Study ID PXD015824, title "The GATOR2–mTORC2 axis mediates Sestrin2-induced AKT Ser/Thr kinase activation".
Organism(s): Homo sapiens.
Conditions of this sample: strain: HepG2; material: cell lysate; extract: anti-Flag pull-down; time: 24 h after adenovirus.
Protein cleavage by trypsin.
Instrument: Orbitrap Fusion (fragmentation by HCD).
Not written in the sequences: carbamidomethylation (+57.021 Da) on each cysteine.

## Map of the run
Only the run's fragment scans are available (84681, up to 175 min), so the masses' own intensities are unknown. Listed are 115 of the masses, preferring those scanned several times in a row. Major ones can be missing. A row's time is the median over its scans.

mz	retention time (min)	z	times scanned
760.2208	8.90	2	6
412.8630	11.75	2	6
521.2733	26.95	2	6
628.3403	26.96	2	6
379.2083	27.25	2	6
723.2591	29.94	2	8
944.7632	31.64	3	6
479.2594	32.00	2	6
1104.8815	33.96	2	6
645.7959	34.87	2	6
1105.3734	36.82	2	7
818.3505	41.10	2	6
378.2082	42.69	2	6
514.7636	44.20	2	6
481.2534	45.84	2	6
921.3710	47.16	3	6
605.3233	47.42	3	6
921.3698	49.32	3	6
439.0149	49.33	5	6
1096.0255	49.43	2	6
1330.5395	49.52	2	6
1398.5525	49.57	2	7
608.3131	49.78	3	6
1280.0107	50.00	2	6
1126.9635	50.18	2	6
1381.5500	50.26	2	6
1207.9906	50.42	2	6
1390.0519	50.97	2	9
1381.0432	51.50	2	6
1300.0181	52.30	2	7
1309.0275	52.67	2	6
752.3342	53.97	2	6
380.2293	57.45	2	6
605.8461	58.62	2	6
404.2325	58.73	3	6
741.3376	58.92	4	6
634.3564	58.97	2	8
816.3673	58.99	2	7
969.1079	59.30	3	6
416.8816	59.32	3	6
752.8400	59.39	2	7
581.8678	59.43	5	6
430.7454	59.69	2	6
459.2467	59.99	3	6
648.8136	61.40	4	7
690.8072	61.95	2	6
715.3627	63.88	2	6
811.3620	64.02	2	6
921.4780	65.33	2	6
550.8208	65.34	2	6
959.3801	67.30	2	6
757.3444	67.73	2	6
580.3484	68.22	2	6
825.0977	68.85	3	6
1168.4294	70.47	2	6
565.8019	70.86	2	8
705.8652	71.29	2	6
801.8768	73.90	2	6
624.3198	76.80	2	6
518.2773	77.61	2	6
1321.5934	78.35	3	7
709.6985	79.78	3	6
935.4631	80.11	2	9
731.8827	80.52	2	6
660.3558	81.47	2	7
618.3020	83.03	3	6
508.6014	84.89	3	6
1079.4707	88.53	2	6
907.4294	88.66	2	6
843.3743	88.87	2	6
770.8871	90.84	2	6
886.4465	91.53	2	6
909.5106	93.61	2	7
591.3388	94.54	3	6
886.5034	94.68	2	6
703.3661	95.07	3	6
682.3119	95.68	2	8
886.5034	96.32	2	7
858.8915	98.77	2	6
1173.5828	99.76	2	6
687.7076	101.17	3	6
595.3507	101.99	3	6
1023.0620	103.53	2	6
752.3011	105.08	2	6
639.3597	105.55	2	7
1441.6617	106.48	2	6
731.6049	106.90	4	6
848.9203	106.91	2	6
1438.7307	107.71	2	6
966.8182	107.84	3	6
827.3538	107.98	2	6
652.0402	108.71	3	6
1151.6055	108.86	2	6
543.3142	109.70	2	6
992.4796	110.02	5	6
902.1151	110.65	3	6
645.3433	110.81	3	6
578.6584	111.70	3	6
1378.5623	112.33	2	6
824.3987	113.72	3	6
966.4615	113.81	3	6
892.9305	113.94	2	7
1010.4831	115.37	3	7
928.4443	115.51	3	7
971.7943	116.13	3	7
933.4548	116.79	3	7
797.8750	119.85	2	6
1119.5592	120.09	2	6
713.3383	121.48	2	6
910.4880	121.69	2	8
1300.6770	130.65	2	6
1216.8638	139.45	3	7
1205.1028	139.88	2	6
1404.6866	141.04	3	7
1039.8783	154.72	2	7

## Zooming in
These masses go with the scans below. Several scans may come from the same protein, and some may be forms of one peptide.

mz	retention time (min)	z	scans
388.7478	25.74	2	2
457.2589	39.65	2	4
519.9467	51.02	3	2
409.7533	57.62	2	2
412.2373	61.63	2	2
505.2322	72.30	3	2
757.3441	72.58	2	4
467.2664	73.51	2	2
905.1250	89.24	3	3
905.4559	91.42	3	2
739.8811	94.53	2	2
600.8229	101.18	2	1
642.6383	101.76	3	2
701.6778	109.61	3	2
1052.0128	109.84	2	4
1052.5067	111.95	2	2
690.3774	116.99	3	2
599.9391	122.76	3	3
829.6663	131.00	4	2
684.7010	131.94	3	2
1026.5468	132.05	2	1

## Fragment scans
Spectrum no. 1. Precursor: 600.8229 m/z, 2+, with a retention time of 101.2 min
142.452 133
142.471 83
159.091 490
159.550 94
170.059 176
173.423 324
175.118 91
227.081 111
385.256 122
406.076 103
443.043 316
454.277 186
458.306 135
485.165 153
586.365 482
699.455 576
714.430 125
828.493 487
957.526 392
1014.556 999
Annotated peaks: 175.118 y1 | 458.306 y4 | 586.365 y5 | 699.455 y6 | 828.493 y7 | 957.526 y8 | 1014.556 y9 | 159.091 Imm-W
Best hit: WGEELQAVLR - confident

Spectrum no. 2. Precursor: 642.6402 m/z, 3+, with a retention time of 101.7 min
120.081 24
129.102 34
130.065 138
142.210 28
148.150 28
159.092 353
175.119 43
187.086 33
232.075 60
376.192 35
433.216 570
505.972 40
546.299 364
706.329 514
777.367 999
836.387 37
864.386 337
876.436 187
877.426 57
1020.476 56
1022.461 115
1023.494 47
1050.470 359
Annotated peaks: 175.119 y1 | 376.192 y3 | 433.216 y4 | 546.299 y5 | 706.329 y6 | 777.367 y7 | 876.436 y8 | 864.386 b7 | 1050.470 b8 | 232.075 internal AC | 120.081 Imm-F | 159.092 Imm-W
Best hit: KWAFSDEWVACLGSNR - confident

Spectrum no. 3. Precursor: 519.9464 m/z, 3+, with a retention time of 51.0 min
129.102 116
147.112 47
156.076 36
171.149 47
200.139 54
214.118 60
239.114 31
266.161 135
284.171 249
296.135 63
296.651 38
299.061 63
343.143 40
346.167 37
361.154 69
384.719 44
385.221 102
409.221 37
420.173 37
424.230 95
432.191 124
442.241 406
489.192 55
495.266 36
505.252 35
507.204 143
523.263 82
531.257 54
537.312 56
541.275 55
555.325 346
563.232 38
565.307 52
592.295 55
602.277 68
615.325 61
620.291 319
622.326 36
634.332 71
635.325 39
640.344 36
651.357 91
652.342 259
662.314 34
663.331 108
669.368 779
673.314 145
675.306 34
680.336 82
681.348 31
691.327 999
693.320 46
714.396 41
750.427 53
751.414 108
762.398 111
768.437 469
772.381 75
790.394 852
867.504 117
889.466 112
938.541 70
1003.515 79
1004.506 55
Annotated peaks: 147.112 y1 | 284.171 y2 | 385.221 y3 | 442.241 y4 | 555.325 y5 | 669.368 y6 | 768.437 y7 | 384.719 y7(2+) | 867.504 y8 | 938.541 y9 | 420.173 b3 | 507.204 b4 | 620.291 b5 | 691.327 b6 | 346.167 b6(2+) | 790.394 b7 | 889.466 b8 | 1003.515 b9 | 129.102 y1-H2O | 266.161 y2-H2O | 424.230 y4-H2O | 537.312 y5-H2O | 651.357 y6-H2O | 652.342 y6-NH3 | 750.427 y7-H2O | 751.414 y7-NH3 | 489.192 b4-H2O | 602.277 b5-H2O | 673.314 b6-H2O | 772.381 b7-H2O | 592.295 a5 | 663.331 a6 | 762.398 a7 | 214.118 internal VN | 239.114 internal TH | 296.135 internal GTH | 343.143 internal CSL-H2O | 361.154 internal CSL | 409.221 internal LGTH | 432.191 internal CSLA
Best hit: KMCSLAVVNLGTHK - confident

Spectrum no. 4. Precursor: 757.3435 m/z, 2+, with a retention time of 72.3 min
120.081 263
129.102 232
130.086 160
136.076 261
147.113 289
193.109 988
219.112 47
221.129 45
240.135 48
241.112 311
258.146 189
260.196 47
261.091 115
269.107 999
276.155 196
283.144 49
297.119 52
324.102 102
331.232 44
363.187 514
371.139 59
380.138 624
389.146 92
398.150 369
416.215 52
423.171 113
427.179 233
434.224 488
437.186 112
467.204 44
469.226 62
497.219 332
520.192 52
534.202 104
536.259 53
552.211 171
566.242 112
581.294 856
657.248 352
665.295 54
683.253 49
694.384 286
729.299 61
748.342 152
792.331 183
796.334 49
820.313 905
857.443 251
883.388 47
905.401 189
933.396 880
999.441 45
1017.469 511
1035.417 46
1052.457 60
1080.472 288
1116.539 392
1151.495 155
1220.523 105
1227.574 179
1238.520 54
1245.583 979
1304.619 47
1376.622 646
Annotated peaks: 147.113 y1 | 276.155 y2 | 363.187 y3 | 434.224 y4 | 581.294 y5 | 694.384 y6 | 857.443 y7 | 1017.469 y8 | 1116.539 y9 | 1245.583 y10 | 1376.622 y11 | 269.107 b2 | 398.150 b3 | 497.219 b4 | 657.248 b5 | 820.313 b6 | 933.396 b7 | 467.204 b7(2+) | 1080.472 b8 | 1151.495 b9 | 1238.520 b10 | 129.102 y1-H2O | 130.086 y1-NH3 | 258.146 y2-H2O | 416.215 y4-H2O | 1227.574 y10-H2O | 380.138 b3-H2O | 1220.523 b10-H2O | 241.112 a2 | 469.226 a4 | 905.401 a7 | 748.342 p-H2O(2+) | 219.112 internal FA | 261.091 internal ME | 324.102 internal CY | 371.139 internal EVC-H2O | 389.146 internal EVC | 423.171 internal VCY | 437.186 internal CYI | 520.192 internal MEVC | 552.211 internal EVCY | 120.081 Imm-F | 136.076 Imm-Y
Best hit: HMEVCYIFASEK - confident

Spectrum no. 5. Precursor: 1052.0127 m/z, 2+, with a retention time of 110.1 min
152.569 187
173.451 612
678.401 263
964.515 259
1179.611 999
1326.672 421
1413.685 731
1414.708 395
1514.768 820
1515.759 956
Annotated peaks: 678.401 y5 | 964.515 y8 | 1179.611 y10 | 1326.672 y11 | 1413.685 y12 | 1514.768 y13 | 1515.759 y13+i
Best hit: LCDSLTSFSQNATLYLNR - fairly confident

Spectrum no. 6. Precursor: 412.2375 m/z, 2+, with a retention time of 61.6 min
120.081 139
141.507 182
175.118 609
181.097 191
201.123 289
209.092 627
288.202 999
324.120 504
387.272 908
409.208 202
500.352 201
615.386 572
Annotated peaks: 175.118 y1 | 288.202 y2 | 387.272 y3 | 500.352 y4 | 615.386 y5 | 209.092 b2 | 324.120 b3 | 181.097 a2
Best hit: [Gln->pyro-Glu]-QPDLVLR - confident

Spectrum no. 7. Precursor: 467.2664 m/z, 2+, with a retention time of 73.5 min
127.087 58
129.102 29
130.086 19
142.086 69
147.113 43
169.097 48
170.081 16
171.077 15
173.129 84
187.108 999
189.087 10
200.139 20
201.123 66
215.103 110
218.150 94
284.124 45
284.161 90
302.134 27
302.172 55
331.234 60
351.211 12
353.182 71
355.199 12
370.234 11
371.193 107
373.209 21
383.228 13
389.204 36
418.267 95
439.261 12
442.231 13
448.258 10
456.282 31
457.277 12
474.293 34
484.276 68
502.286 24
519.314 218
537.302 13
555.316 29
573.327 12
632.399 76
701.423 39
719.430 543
Annotated peaks: 147.113 y1 | 218.150 y2 | 331.234 y3 | 418.267 y4 | 519.314 y5 | 632.399 y6 | 719.430 y7 | 215.103 b2 | 302.134 b3 | 129.102 y1-H2O | 130.086 y1-NH3 | 200.139 y2-H2O | 201.123 y2-NH3 | 502.286 y5-NH3 | 701.423 y7-H2O | 351.211 y7-H2O(2+) | 284.124 b3-H2O | 187.108 a2 | 171.077 internal TS-H2O | 189.087 internal TS | 284.161 internal SLT-H2O | 302.172 internal SLT | 373.209 internal TSLA | 389.204 internal SLTS
Best hit: DVSLTSLAK - confident

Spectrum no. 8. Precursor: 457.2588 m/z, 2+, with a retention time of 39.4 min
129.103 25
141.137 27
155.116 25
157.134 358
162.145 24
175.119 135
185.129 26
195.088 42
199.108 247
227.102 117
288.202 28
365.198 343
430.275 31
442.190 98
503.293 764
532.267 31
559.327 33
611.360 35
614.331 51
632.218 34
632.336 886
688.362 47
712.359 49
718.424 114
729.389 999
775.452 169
Annotated peaks: 175.119 y1 | 288.202 y2 | 503.293 y4 | 632.336 y5 | 729.389 y6 | 365.198 y6(2+) | 185.129 b2 | 614.331 y5-H2O | 712.359 y6-NH3 | 157.134 a2 | 199.108 internal PE-CO | 227.102 internal PE | 442.190 internal PESQ
Best hit: AIPESQIR - confident

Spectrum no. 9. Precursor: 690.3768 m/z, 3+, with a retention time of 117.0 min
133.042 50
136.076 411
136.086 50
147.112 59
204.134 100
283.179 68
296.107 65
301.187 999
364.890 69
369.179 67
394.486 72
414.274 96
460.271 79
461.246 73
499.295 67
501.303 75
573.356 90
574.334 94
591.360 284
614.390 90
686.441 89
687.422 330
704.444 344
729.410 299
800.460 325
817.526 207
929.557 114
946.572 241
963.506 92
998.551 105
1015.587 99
Annotated peaks: 147.112 y1 | 204.134 y2 | 301.187 y3 | 414.274 y4 | 501.303 y5 | 614.390 y6 | 729.410 y7 | 800.460 y8 | 963.506 y9 | 591.360 b5 | 704.444 b6 | 817.526 b7 | 946.572 b8 | 460.271 b4-H2O | 461.246 b4-NH3 | 573.356 b5-H2O | 574.334 b5-NH3 | 686.441 b6-H2O | 687.422 b6-NH3 | 929.557 b8-NH3 | 133.042 Imm-C(cam) | 136.076 Imm-Y
Best hit: QVIHLILECYADLSLPGK - confident

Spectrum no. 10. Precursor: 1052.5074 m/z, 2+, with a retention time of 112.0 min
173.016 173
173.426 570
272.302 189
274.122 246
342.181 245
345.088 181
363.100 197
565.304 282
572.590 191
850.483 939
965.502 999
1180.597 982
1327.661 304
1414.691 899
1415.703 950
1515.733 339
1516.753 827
Relative to scan 5, this peptide measures about 0.99 Da heavier. Shifted by that mass: that scan's y8 to 965.502, y10 to 1180.597, y11 to 1327.661, y12 to 1414.691, y13 to 1515.733.
Annotated peaks: 565.304 y4 | 850.483 y7 | 965.502 y8 | 1180.597 y10 | 1327.661 y11 | 1414.691 y12 | 1515.733 y13 | 274.122 b2 | 1415.703 y12+i
Best hit: LCDSLTSFSQN[Deamidated]ATLYLNR - fairly confident

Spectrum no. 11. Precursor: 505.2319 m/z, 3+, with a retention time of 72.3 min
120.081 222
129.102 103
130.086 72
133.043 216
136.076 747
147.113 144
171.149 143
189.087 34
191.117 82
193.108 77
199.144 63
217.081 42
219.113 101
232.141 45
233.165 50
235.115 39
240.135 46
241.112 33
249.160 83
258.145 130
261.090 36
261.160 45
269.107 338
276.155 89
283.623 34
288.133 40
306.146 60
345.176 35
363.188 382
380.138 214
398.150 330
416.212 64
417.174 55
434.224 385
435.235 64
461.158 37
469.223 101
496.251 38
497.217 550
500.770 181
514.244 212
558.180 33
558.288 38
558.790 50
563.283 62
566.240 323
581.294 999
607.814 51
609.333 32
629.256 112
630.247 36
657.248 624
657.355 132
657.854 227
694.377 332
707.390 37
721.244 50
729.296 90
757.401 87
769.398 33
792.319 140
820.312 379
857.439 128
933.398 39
Same neutral mass as scan 4, at another charge and at about the same time. The peaks in common include scan 4's b7, y1, y2, y3, y4, y5, y6 and y7.
Annotated peaks: 147.113 y1 | 276.155 y2 | 363.188 y3 | 434.224 y4 | 581.294 y5 | 694.377 y6 | 857.439 y7 | 269.107 b2 | 398.150 b3 | 497.217 b4 | 657.248 b5 | 820.312 b6 | 933.398 b7 | 129.102 y1-H2O | 130.086 y1-NH3 | 258.145 y2-H2O | 345.176 y3-H2O | 416.212 y4-H2O | 563.283 y5-H2O | 380.138 b3-H2O | 241.112 a2 | 469.223 a4 | 629.256 a5 | 792.319 a6 | 189.087 internal SE-CO | 191.117 internal FA-CO | 217.081 internal SE | 219.113 internal FA | 233.165 internal IF-CO | 261.090 internal ME | 261.160 internal IF | 288.133 internal FAS-H2O | 306.146 internal FAS | 120.081 Imm-F | 133.043 Imm-C(cam) | 136.076 Imm-Y
Best hit: HMEVCYIFASEK - confident

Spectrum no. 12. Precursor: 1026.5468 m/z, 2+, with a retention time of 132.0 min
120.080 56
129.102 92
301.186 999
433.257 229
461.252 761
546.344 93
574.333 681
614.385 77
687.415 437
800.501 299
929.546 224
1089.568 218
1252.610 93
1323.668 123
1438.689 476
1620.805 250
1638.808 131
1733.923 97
Compared with scan 9, the neutral mass is about 17.03 Da lighter. Recurring here: that scan's y3 and y6. Moved by the same mass: that scan's b5 to 574.333, b6 to 687.415, b7 to 800.501, b8 to 929.546.
Annotated peaks: 301.186 y3 | 614.385 y6 | 1252.610 y11 | 461.252 b4 | 574.333 b5 | 687.415 b6 | 800.501 b7 | 929.546 b8 | 1089.568 b9 | 1323.668 b11 | 1438.689 b12 | 1638.808 b14 | 129.102 y1-H2O | 1620.805 b14-H2O | 1733.923 b15-H2O | 433.257 a4
Best hit: [Gln->pyro-Glu]-QVIHLILECYADLSLPGK - confident

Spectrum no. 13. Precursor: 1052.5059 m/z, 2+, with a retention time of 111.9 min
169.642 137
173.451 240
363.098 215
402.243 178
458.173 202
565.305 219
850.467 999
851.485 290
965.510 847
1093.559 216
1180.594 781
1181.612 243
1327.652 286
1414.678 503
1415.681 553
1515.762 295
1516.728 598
Same precursor as scan 10 and at about the same time. The peaks in common include that scan's y4, y7, y8, y10, y11, y12 and y13.
Annotated peaks: 402.243 y3 | 565.305 y4 | 850.467 y7 | 965.510 y8 | 1093.559 y9 | 1180.594 y10 | 1327.652 y11 | 1414.678 y12 | 1515.762 y13 | 458.173 b4-H2O | 1415.681 y12+i
Best hit: LCDSLTSFSQN[Deamidated]ATLYLNR - confident

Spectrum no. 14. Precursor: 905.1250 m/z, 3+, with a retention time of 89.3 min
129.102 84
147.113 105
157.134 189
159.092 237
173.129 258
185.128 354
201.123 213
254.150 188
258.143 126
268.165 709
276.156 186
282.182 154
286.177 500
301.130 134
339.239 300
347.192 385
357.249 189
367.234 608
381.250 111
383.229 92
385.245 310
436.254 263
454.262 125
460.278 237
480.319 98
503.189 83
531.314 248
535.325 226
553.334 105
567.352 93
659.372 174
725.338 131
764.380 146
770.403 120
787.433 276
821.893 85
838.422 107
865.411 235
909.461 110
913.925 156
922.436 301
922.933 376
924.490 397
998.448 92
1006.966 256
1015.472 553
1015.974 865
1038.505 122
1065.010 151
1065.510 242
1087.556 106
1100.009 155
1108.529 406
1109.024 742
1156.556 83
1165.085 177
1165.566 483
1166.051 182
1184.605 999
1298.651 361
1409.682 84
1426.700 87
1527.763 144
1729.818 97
Annotated peaks: 147.113 y1 | 276.156 y2 | 347.192 y3 | 460.278 y4 | 531.314 y5 | 659.372 y6 | 787.433 y7 | 924.490 y8 | 1087.556 y9 | 1184.605 y10 | 1298.651 y11 | 1426.700 y12 | 1527.763 y13 | 764.380 y13(2+) | 821.893 y14(2+) | 1729.818 y15 | 865.411 y15(2+) | 922.436 y16(2+) | 1015.472 y17(2+) | 1065.010 y18(2+) | 1108.529 y19(2+) | 185.128 b2 | 286.177 b3 | 385.245 b4 | 129.102 y1-H2O | 258.143 y2-H2O | 770.403 y7-NH3 | 1409.682 y12-NH3 | 913.925 y16-NH3(2+) | 1006.966 y17-NH3(2+) | 1100.009 y19-NH3(2+) | 1156.556 y20-NH3(2+) | 268.165 b3-H2O | 367.234 b4-H2O | 480.319 b5-H2O | 567.352 b6-H2O | 157.134 a2 | 357.249 a4 | 173.129 internal TV-CO | 201.123 internal TV | 301.130 internal WN | 503.189 internal WNSD | 725.338 internal PYHQQA | 159.092 Imm-W | 922.933 y16(2+)+i | 1015.974 y17(2+)+i | 1065.510 y18(2+)+i | 1109.024 y19(2+)+i
Best hit: LATVISVWNSDTQNPYHQQALAEK - confident

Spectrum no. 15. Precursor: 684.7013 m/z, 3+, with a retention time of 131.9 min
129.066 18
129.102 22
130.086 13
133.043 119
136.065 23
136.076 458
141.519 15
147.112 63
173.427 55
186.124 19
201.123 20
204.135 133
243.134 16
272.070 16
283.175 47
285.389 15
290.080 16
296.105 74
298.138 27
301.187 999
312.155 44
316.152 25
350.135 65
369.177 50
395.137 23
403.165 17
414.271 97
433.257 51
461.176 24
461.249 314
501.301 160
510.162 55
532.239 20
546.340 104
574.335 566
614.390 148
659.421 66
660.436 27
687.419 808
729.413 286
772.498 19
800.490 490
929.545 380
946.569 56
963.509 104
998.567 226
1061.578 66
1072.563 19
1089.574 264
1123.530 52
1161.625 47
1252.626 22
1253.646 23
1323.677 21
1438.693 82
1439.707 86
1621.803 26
The same neutral mass as scan 12, at another charge and at about the same time. The peaks in common include scan 12's b6, b7, b8, b9, b11, b12, y3 and y6.
Annotated peaks: 147.112 y1 | 204.135 y2 | 301.187 y3 | 414.271 y4 | 501.301 y5 | 614.390 y6 | 729.413 y7 | 963.509 y9 | 1123.530 y10 | 461.249 b4 | 574.335 b5 | 687.419 b6 | 800.490 b7 | 929.545 b8 | 1089.574 b9 | 1252.626 b10 | 1323.677 b11 | 1438.693 b12 | 129.102 y1-H2O | 130.086 y1-NH3 | 186.124 y2-H2O | 283.175 y3-H2O | 1072.563 b9-NH3 | 1621.803 b14-NH3 | 433.257 a4 | 546.340 a5 | 659.421 a6 | 1061.578 a9 | 201.123 internal LS | 243.134 internal LE | 272.070 internal EC-H2O | 290.080 internal EC | 298.138 internal DLS-H2O | 316.152 internal DLS | 350.135 internal YAD | 395.137 internal CYA | 403.165 internal LEC | 510.162 internal CYAD | 133.043 Imm-C(cam) | 136.076 Imm-Y | 1439.707 b12+i
Best hit: [Gln->pyro-Glu]-QVIHLILECYADLSLPGK - confident

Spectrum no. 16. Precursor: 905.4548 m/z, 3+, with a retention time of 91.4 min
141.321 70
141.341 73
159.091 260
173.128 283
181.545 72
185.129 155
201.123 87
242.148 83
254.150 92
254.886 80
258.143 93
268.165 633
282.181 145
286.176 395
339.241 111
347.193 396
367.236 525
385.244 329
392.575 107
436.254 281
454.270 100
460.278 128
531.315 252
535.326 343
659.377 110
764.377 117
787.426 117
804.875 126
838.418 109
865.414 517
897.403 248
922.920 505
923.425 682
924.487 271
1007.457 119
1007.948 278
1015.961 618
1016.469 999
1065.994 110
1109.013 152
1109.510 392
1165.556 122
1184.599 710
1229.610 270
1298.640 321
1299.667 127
Compared with scan 14, this peptide measures about 0.99 Da heavier. Recurring here: that scan's y5, y6, y7, y8, y10, y11, y13(2+) and y15(2+). Shifted by that mass, divided by the ion's charge: scan 14's y16(2+) to 922.920, y17(2+) to 1015.961, y19(2+) to 1109.013.
Annotated peaks: 347.193 y3 | 460.278 y4 | 531.315 y5 | 659.377 y6 | 787.426 y7 | 924.487 y8 | 1184.599 y10 | 1298.640 y11 | 764.377 y13(2+) | 865.414 y15(2+) | 922.920 y16(2+) | 1015.961 y17(2+) | 1109.013 y19(2+) | 1165.556 y20(2+) | 185.129 b2 | 286.176 b3 | 385.244 b4 | 258.143 y2-H2O | 1007.457 y17-NH3(2+) | 268.165 b3-H2O | 367.236 b4-H2O | 173.128 internal TV-CO | 201.123 internal TV | 159.091 Imm-W | 923.425 y16(2+)+i | 1016.469 y17(2+)+i | 1109.510 y19(2+)+i
Best hit: LATVISVWN[Deamidated]SDTQNPYHQQALAEK - confident

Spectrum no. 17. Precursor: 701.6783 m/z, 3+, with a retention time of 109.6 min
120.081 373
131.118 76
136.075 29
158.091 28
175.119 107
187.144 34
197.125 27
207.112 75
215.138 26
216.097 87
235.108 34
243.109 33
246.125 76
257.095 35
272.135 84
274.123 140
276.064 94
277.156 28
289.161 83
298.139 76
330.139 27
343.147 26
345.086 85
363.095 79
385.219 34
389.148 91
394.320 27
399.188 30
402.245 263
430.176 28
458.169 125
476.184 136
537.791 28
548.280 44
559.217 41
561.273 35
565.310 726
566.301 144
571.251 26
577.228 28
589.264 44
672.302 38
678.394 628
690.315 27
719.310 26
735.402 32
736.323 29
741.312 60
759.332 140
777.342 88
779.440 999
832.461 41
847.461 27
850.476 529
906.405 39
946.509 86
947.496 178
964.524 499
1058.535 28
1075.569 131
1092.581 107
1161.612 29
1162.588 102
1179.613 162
Same neutral mass as scan 5, at another charge and at about the same time. Shared peaks include that scan's y5, y8 and y10.
Annotated peaks: 175.119 y1 | 289.161 y2 | 402.245 y3 | 565.310 y4 | 678.394 y5 | 779.440 y6 | 850.476 y7 | 964.524 y8 | 1092.581 y9 | 1179.613 y10 | 274.123 b2 | 389.148 b3 | 476.184 b4 | 589.264 b5 | 690.315 b6 | 777.342 b7 | 158.091 y1-NH3 | 272.135 y2-NH3 | 385.219 y3-NH3 | 548.280 y4-NH3 | 832.461 y7-H2O | 946.509 y8-H2O | 947.496 y8-NH3 | 537.791 y9-H2O(2+) | 1161.612 y10-H2O | 1162.588 y10-NH3 | 458.169 b4-H2O | 571.251 b5-H2O | 672.302 b6-H2O | 759.332 b7-H2O | 906.405 b8-H2O | 246.125 a2 | 561.273 a5 | 187.144 internal LT-CO | 207.112 internal SF-CO | 215.138 internal LT | 216.097 internal SQ | 235.108 internal SF | 243.109 internal QN | 276.064 internal CD | 277.156 internal LY | 330.139 internal SQN | 345.086 internal CDS-H2O | 363.095 internal CDS | 120.081 Imm-F | 136.075 Imm-Y
Best hit: LCDSLTSFSQNATLYLNR - confident

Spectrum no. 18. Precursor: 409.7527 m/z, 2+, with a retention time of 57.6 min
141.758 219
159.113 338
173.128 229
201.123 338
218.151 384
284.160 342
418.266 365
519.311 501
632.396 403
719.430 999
Compared with scan 7, this peptide measures about 115.03 Da lighter. The peaks in common include scan 7's y2, y4, y5, y6 and y7.
Annotated peaks: 218.151 y2 | 418.266 y4 | 519.311 y5 | 632.396 y6 | 719.430 y7 | 201.123 y2-NH3 | 159.113 a2
Best hit: VSLTSLAK - confident

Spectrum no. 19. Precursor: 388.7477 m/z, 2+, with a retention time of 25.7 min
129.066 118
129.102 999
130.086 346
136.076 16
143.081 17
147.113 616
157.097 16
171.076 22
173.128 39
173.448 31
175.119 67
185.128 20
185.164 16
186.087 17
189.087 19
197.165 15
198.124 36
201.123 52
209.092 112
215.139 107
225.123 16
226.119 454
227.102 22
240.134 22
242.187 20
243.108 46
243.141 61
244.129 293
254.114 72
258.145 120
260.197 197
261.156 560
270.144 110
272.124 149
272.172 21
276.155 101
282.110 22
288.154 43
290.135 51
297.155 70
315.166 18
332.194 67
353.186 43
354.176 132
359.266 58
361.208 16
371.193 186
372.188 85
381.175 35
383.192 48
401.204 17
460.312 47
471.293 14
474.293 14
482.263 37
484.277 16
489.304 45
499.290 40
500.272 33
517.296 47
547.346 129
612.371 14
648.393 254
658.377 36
Annotated peaks: 147.113 y1 | 260.197 y2 | 359.266 y3 | 460.312 y4 | 547.346 y5 | 648.393 y6 | 517.296 b5 | 129.102 y1-H2O | 130.086 y1-NH3 | 242.187 y2-H2O | 401.204 b4-NH3 | 499.290 b5-H2O | 500.272 b5-NH3 | 612.371 b6-H2O | 489.304 a5 | 270.144 internal STV-H2O | 272.124 internal TST-H2O | 288.154 internal STV | 290.135 internal TST
Best hit: KTSTVLK - confident

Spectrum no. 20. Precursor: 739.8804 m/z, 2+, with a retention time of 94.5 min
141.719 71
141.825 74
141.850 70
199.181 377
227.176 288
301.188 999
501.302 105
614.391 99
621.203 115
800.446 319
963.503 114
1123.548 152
Against scan 9, this peptide measures about 590.36 Da lighter. The peaks in common include scan 9's y3, y5, y6 and y8.
Annotated peaks: 301.188 y3 | 501.302 y5 | 614.391 y6 | 800.446 y8 | 1123.548 y10 | 227.176 b2 | 199.181 a2
Best hit: ILECYADLSLPGK - confident

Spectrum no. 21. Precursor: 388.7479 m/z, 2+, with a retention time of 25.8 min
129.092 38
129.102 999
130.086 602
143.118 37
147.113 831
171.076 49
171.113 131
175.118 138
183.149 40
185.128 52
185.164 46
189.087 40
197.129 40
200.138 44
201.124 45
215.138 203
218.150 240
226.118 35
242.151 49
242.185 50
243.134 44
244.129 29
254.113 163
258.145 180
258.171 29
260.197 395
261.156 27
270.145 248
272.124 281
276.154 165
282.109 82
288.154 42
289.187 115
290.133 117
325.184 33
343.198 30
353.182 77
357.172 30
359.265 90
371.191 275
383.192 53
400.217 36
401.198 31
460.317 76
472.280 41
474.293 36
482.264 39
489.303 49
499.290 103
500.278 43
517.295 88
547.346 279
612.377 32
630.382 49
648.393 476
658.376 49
Same precursor as scan 19 and at about the same time. Recurring here: that scan's b5, y1, y2, y3, y4, y5 and y6.
Annotated peaks: 147.113 y1 | 260.197 y2 | 359.265 y3 | 460.317 y4 | 547.346 y5 | 648.393 y6 | 517.295 b5 | 630.382 b6 | 129.102 y1-H2O | 130.086 y1-NH3 | 242.185 y2-H2O | 400.217 b4-H2O | 401.198 b4-NH3 | 499.290 b5-H2O | 612.377 b6-H2O | 289.187 a3 | 489.303 a5 | 171.076 internal TS-H2O | 189.087 internal TS | 201.124 internal TV | 270.145 internal STV-H2O | 272.124 internal TST-H2O | 288.154 internal STV | 290.133 internal TST
Best hit: KTSTVLK - confident

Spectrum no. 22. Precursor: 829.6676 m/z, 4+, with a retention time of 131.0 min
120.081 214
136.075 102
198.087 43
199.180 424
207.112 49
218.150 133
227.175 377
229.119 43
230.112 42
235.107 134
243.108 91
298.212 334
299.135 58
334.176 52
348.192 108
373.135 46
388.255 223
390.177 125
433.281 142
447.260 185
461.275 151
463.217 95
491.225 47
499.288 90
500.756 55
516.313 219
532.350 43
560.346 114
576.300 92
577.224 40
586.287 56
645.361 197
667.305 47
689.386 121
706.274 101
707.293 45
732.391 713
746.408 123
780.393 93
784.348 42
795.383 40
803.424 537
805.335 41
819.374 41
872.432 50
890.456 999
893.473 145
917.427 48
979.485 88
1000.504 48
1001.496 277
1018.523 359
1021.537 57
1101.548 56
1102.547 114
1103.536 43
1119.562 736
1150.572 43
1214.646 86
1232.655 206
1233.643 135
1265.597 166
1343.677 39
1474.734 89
Annotated peaks: 218.150 y2 | 388.255 y4 | 516.313 y5 | 645.361 y6 | 732.391 y7 | 803.424 y8 | 890.456 y9 | 1018.523 y10 | 1119.562 y11 | 1232.655 y12 | 1474.734 y14 | 227.175 b2 | 298.212 b3 | 461.275 b4 | 560.346 b5 | 689.386 b6 | 746.408 b7 | 893.473 b8 | 1021.537 b9 | 1150.572 b10 | 1265.597 b11 | 499.288 y5-NH3 | 1000.504 y10-H2O | 1001.496 y10-NH3 | 500.756 y10-H2O(2+) | 1101.548 y11-H2O | 1102.547 y11-NH3 | 1214.646 y12-H2O | 1343.677 y13-NH3 | 199.180 a2 | 433.281 a4 | 532.350 a5 | 207.112 internal AY-CO | 229.119 internal VE | 230.112 internal TQ | 235.107 internal AY | 243.108 internal NQ | 334.176 internal AYV | 348.192 internal LAY | 373.135 internal QED | 390.177 internal FNQ | 447.260 internal LAYV | 463.217 internal AYVE | 491.225 internal TFNQ | 120.081 Imm-F | 136.075 Imm-Y
Best hit: LLAYVEGFQEDLNTTFNQLTQSASEQGLAK - confident

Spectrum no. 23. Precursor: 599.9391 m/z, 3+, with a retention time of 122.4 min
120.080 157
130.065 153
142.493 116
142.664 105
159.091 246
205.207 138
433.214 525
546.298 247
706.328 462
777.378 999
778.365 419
Relative to scan 2, this peptide measures about 128.10 Da lighter. Shared peaks include that scan's y4, y5, y6 and y7.
Annotated peaks: 433.214 y4 | 546.298 y5 | 706.328 y6 | 777.378 y7 | 120.080 Imm-F | 159.091 Imm-W
Best hit: WAFSDEWVACLGSNR - fairly confident

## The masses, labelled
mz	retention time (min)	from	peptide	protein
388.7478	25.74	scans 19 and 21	KTSTVLK	GEMIN4
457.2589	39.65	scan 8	AIPESQIR	GEMIN4
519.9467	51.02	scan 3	KMCSLAVVNLGTHK	GEMIN4
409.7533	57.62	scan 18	VSLTSLAK	GEMIN4
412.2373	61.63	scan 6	[Gln->pyro-Glu]-QPDLVLR	GEMIN4
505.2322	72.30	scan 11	HMEVCYIFASEK	GEMIN4
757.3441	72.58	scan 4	HMEVCYIFASEK	GEMIN4
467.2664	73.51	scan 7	DVSLTSLAK	GEMIN4
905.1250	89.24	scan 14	LATVISVWNSDTQNPYHQQALAEK	GEMIN4
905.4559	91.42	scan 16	LATVISVWN[Deamidated]SDTQNPYHQQALAEK	GEMIN4
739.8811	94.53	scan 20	ILECYADLSLPGK	GEMIN4
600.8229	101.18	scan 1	WGEELQAVLR	GEMIN4
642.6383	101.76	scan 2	KWAFSDEWVACLGSNR	GEMIN4
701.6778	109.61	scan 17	LCDSLTSFSQNATLYLNR	GEMIN4
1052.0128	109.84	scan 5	LCDSLTSFSQNATLYLNR	GEMIN4
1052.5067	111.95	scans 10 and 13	LCDSLTSFSQN[Deamidated]ATLYLNR	GEMIN4
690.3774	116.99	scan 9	QVIHLILECYADLSLPGK	GEMIN4
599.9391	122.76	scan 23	WAFSDEWVACLGSNR	GEMIN4
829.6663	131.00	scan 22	LLAYVEGFQEDLNTTFNQLTQSASEQGLAK	GEMIN4
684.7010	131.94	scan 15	[Gln->pyro-Glu]-QVIHLILECYADLSLPGK	GEMIN4
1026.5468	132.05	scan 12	[Gln->pyro-Glu]-QVIHLILECYADLSLPGK	GEMIN4

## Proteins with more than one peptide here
- Scans 1, 2, 3, 4, 5, 6, 7, 8, 9, 10, 11, 12, 13, 14, 15, 16, 17, 18, 19, 20, 21, 22 and 23: 15 peptides of Gem-associated protein 4 (GEMIN4, P57678). These scans cover residues 269-292, 299-307, 327-336, 348-365, 389-395, 418-445, 450-456, 470-495, 515-544 and 563-576 of its 1058 residues.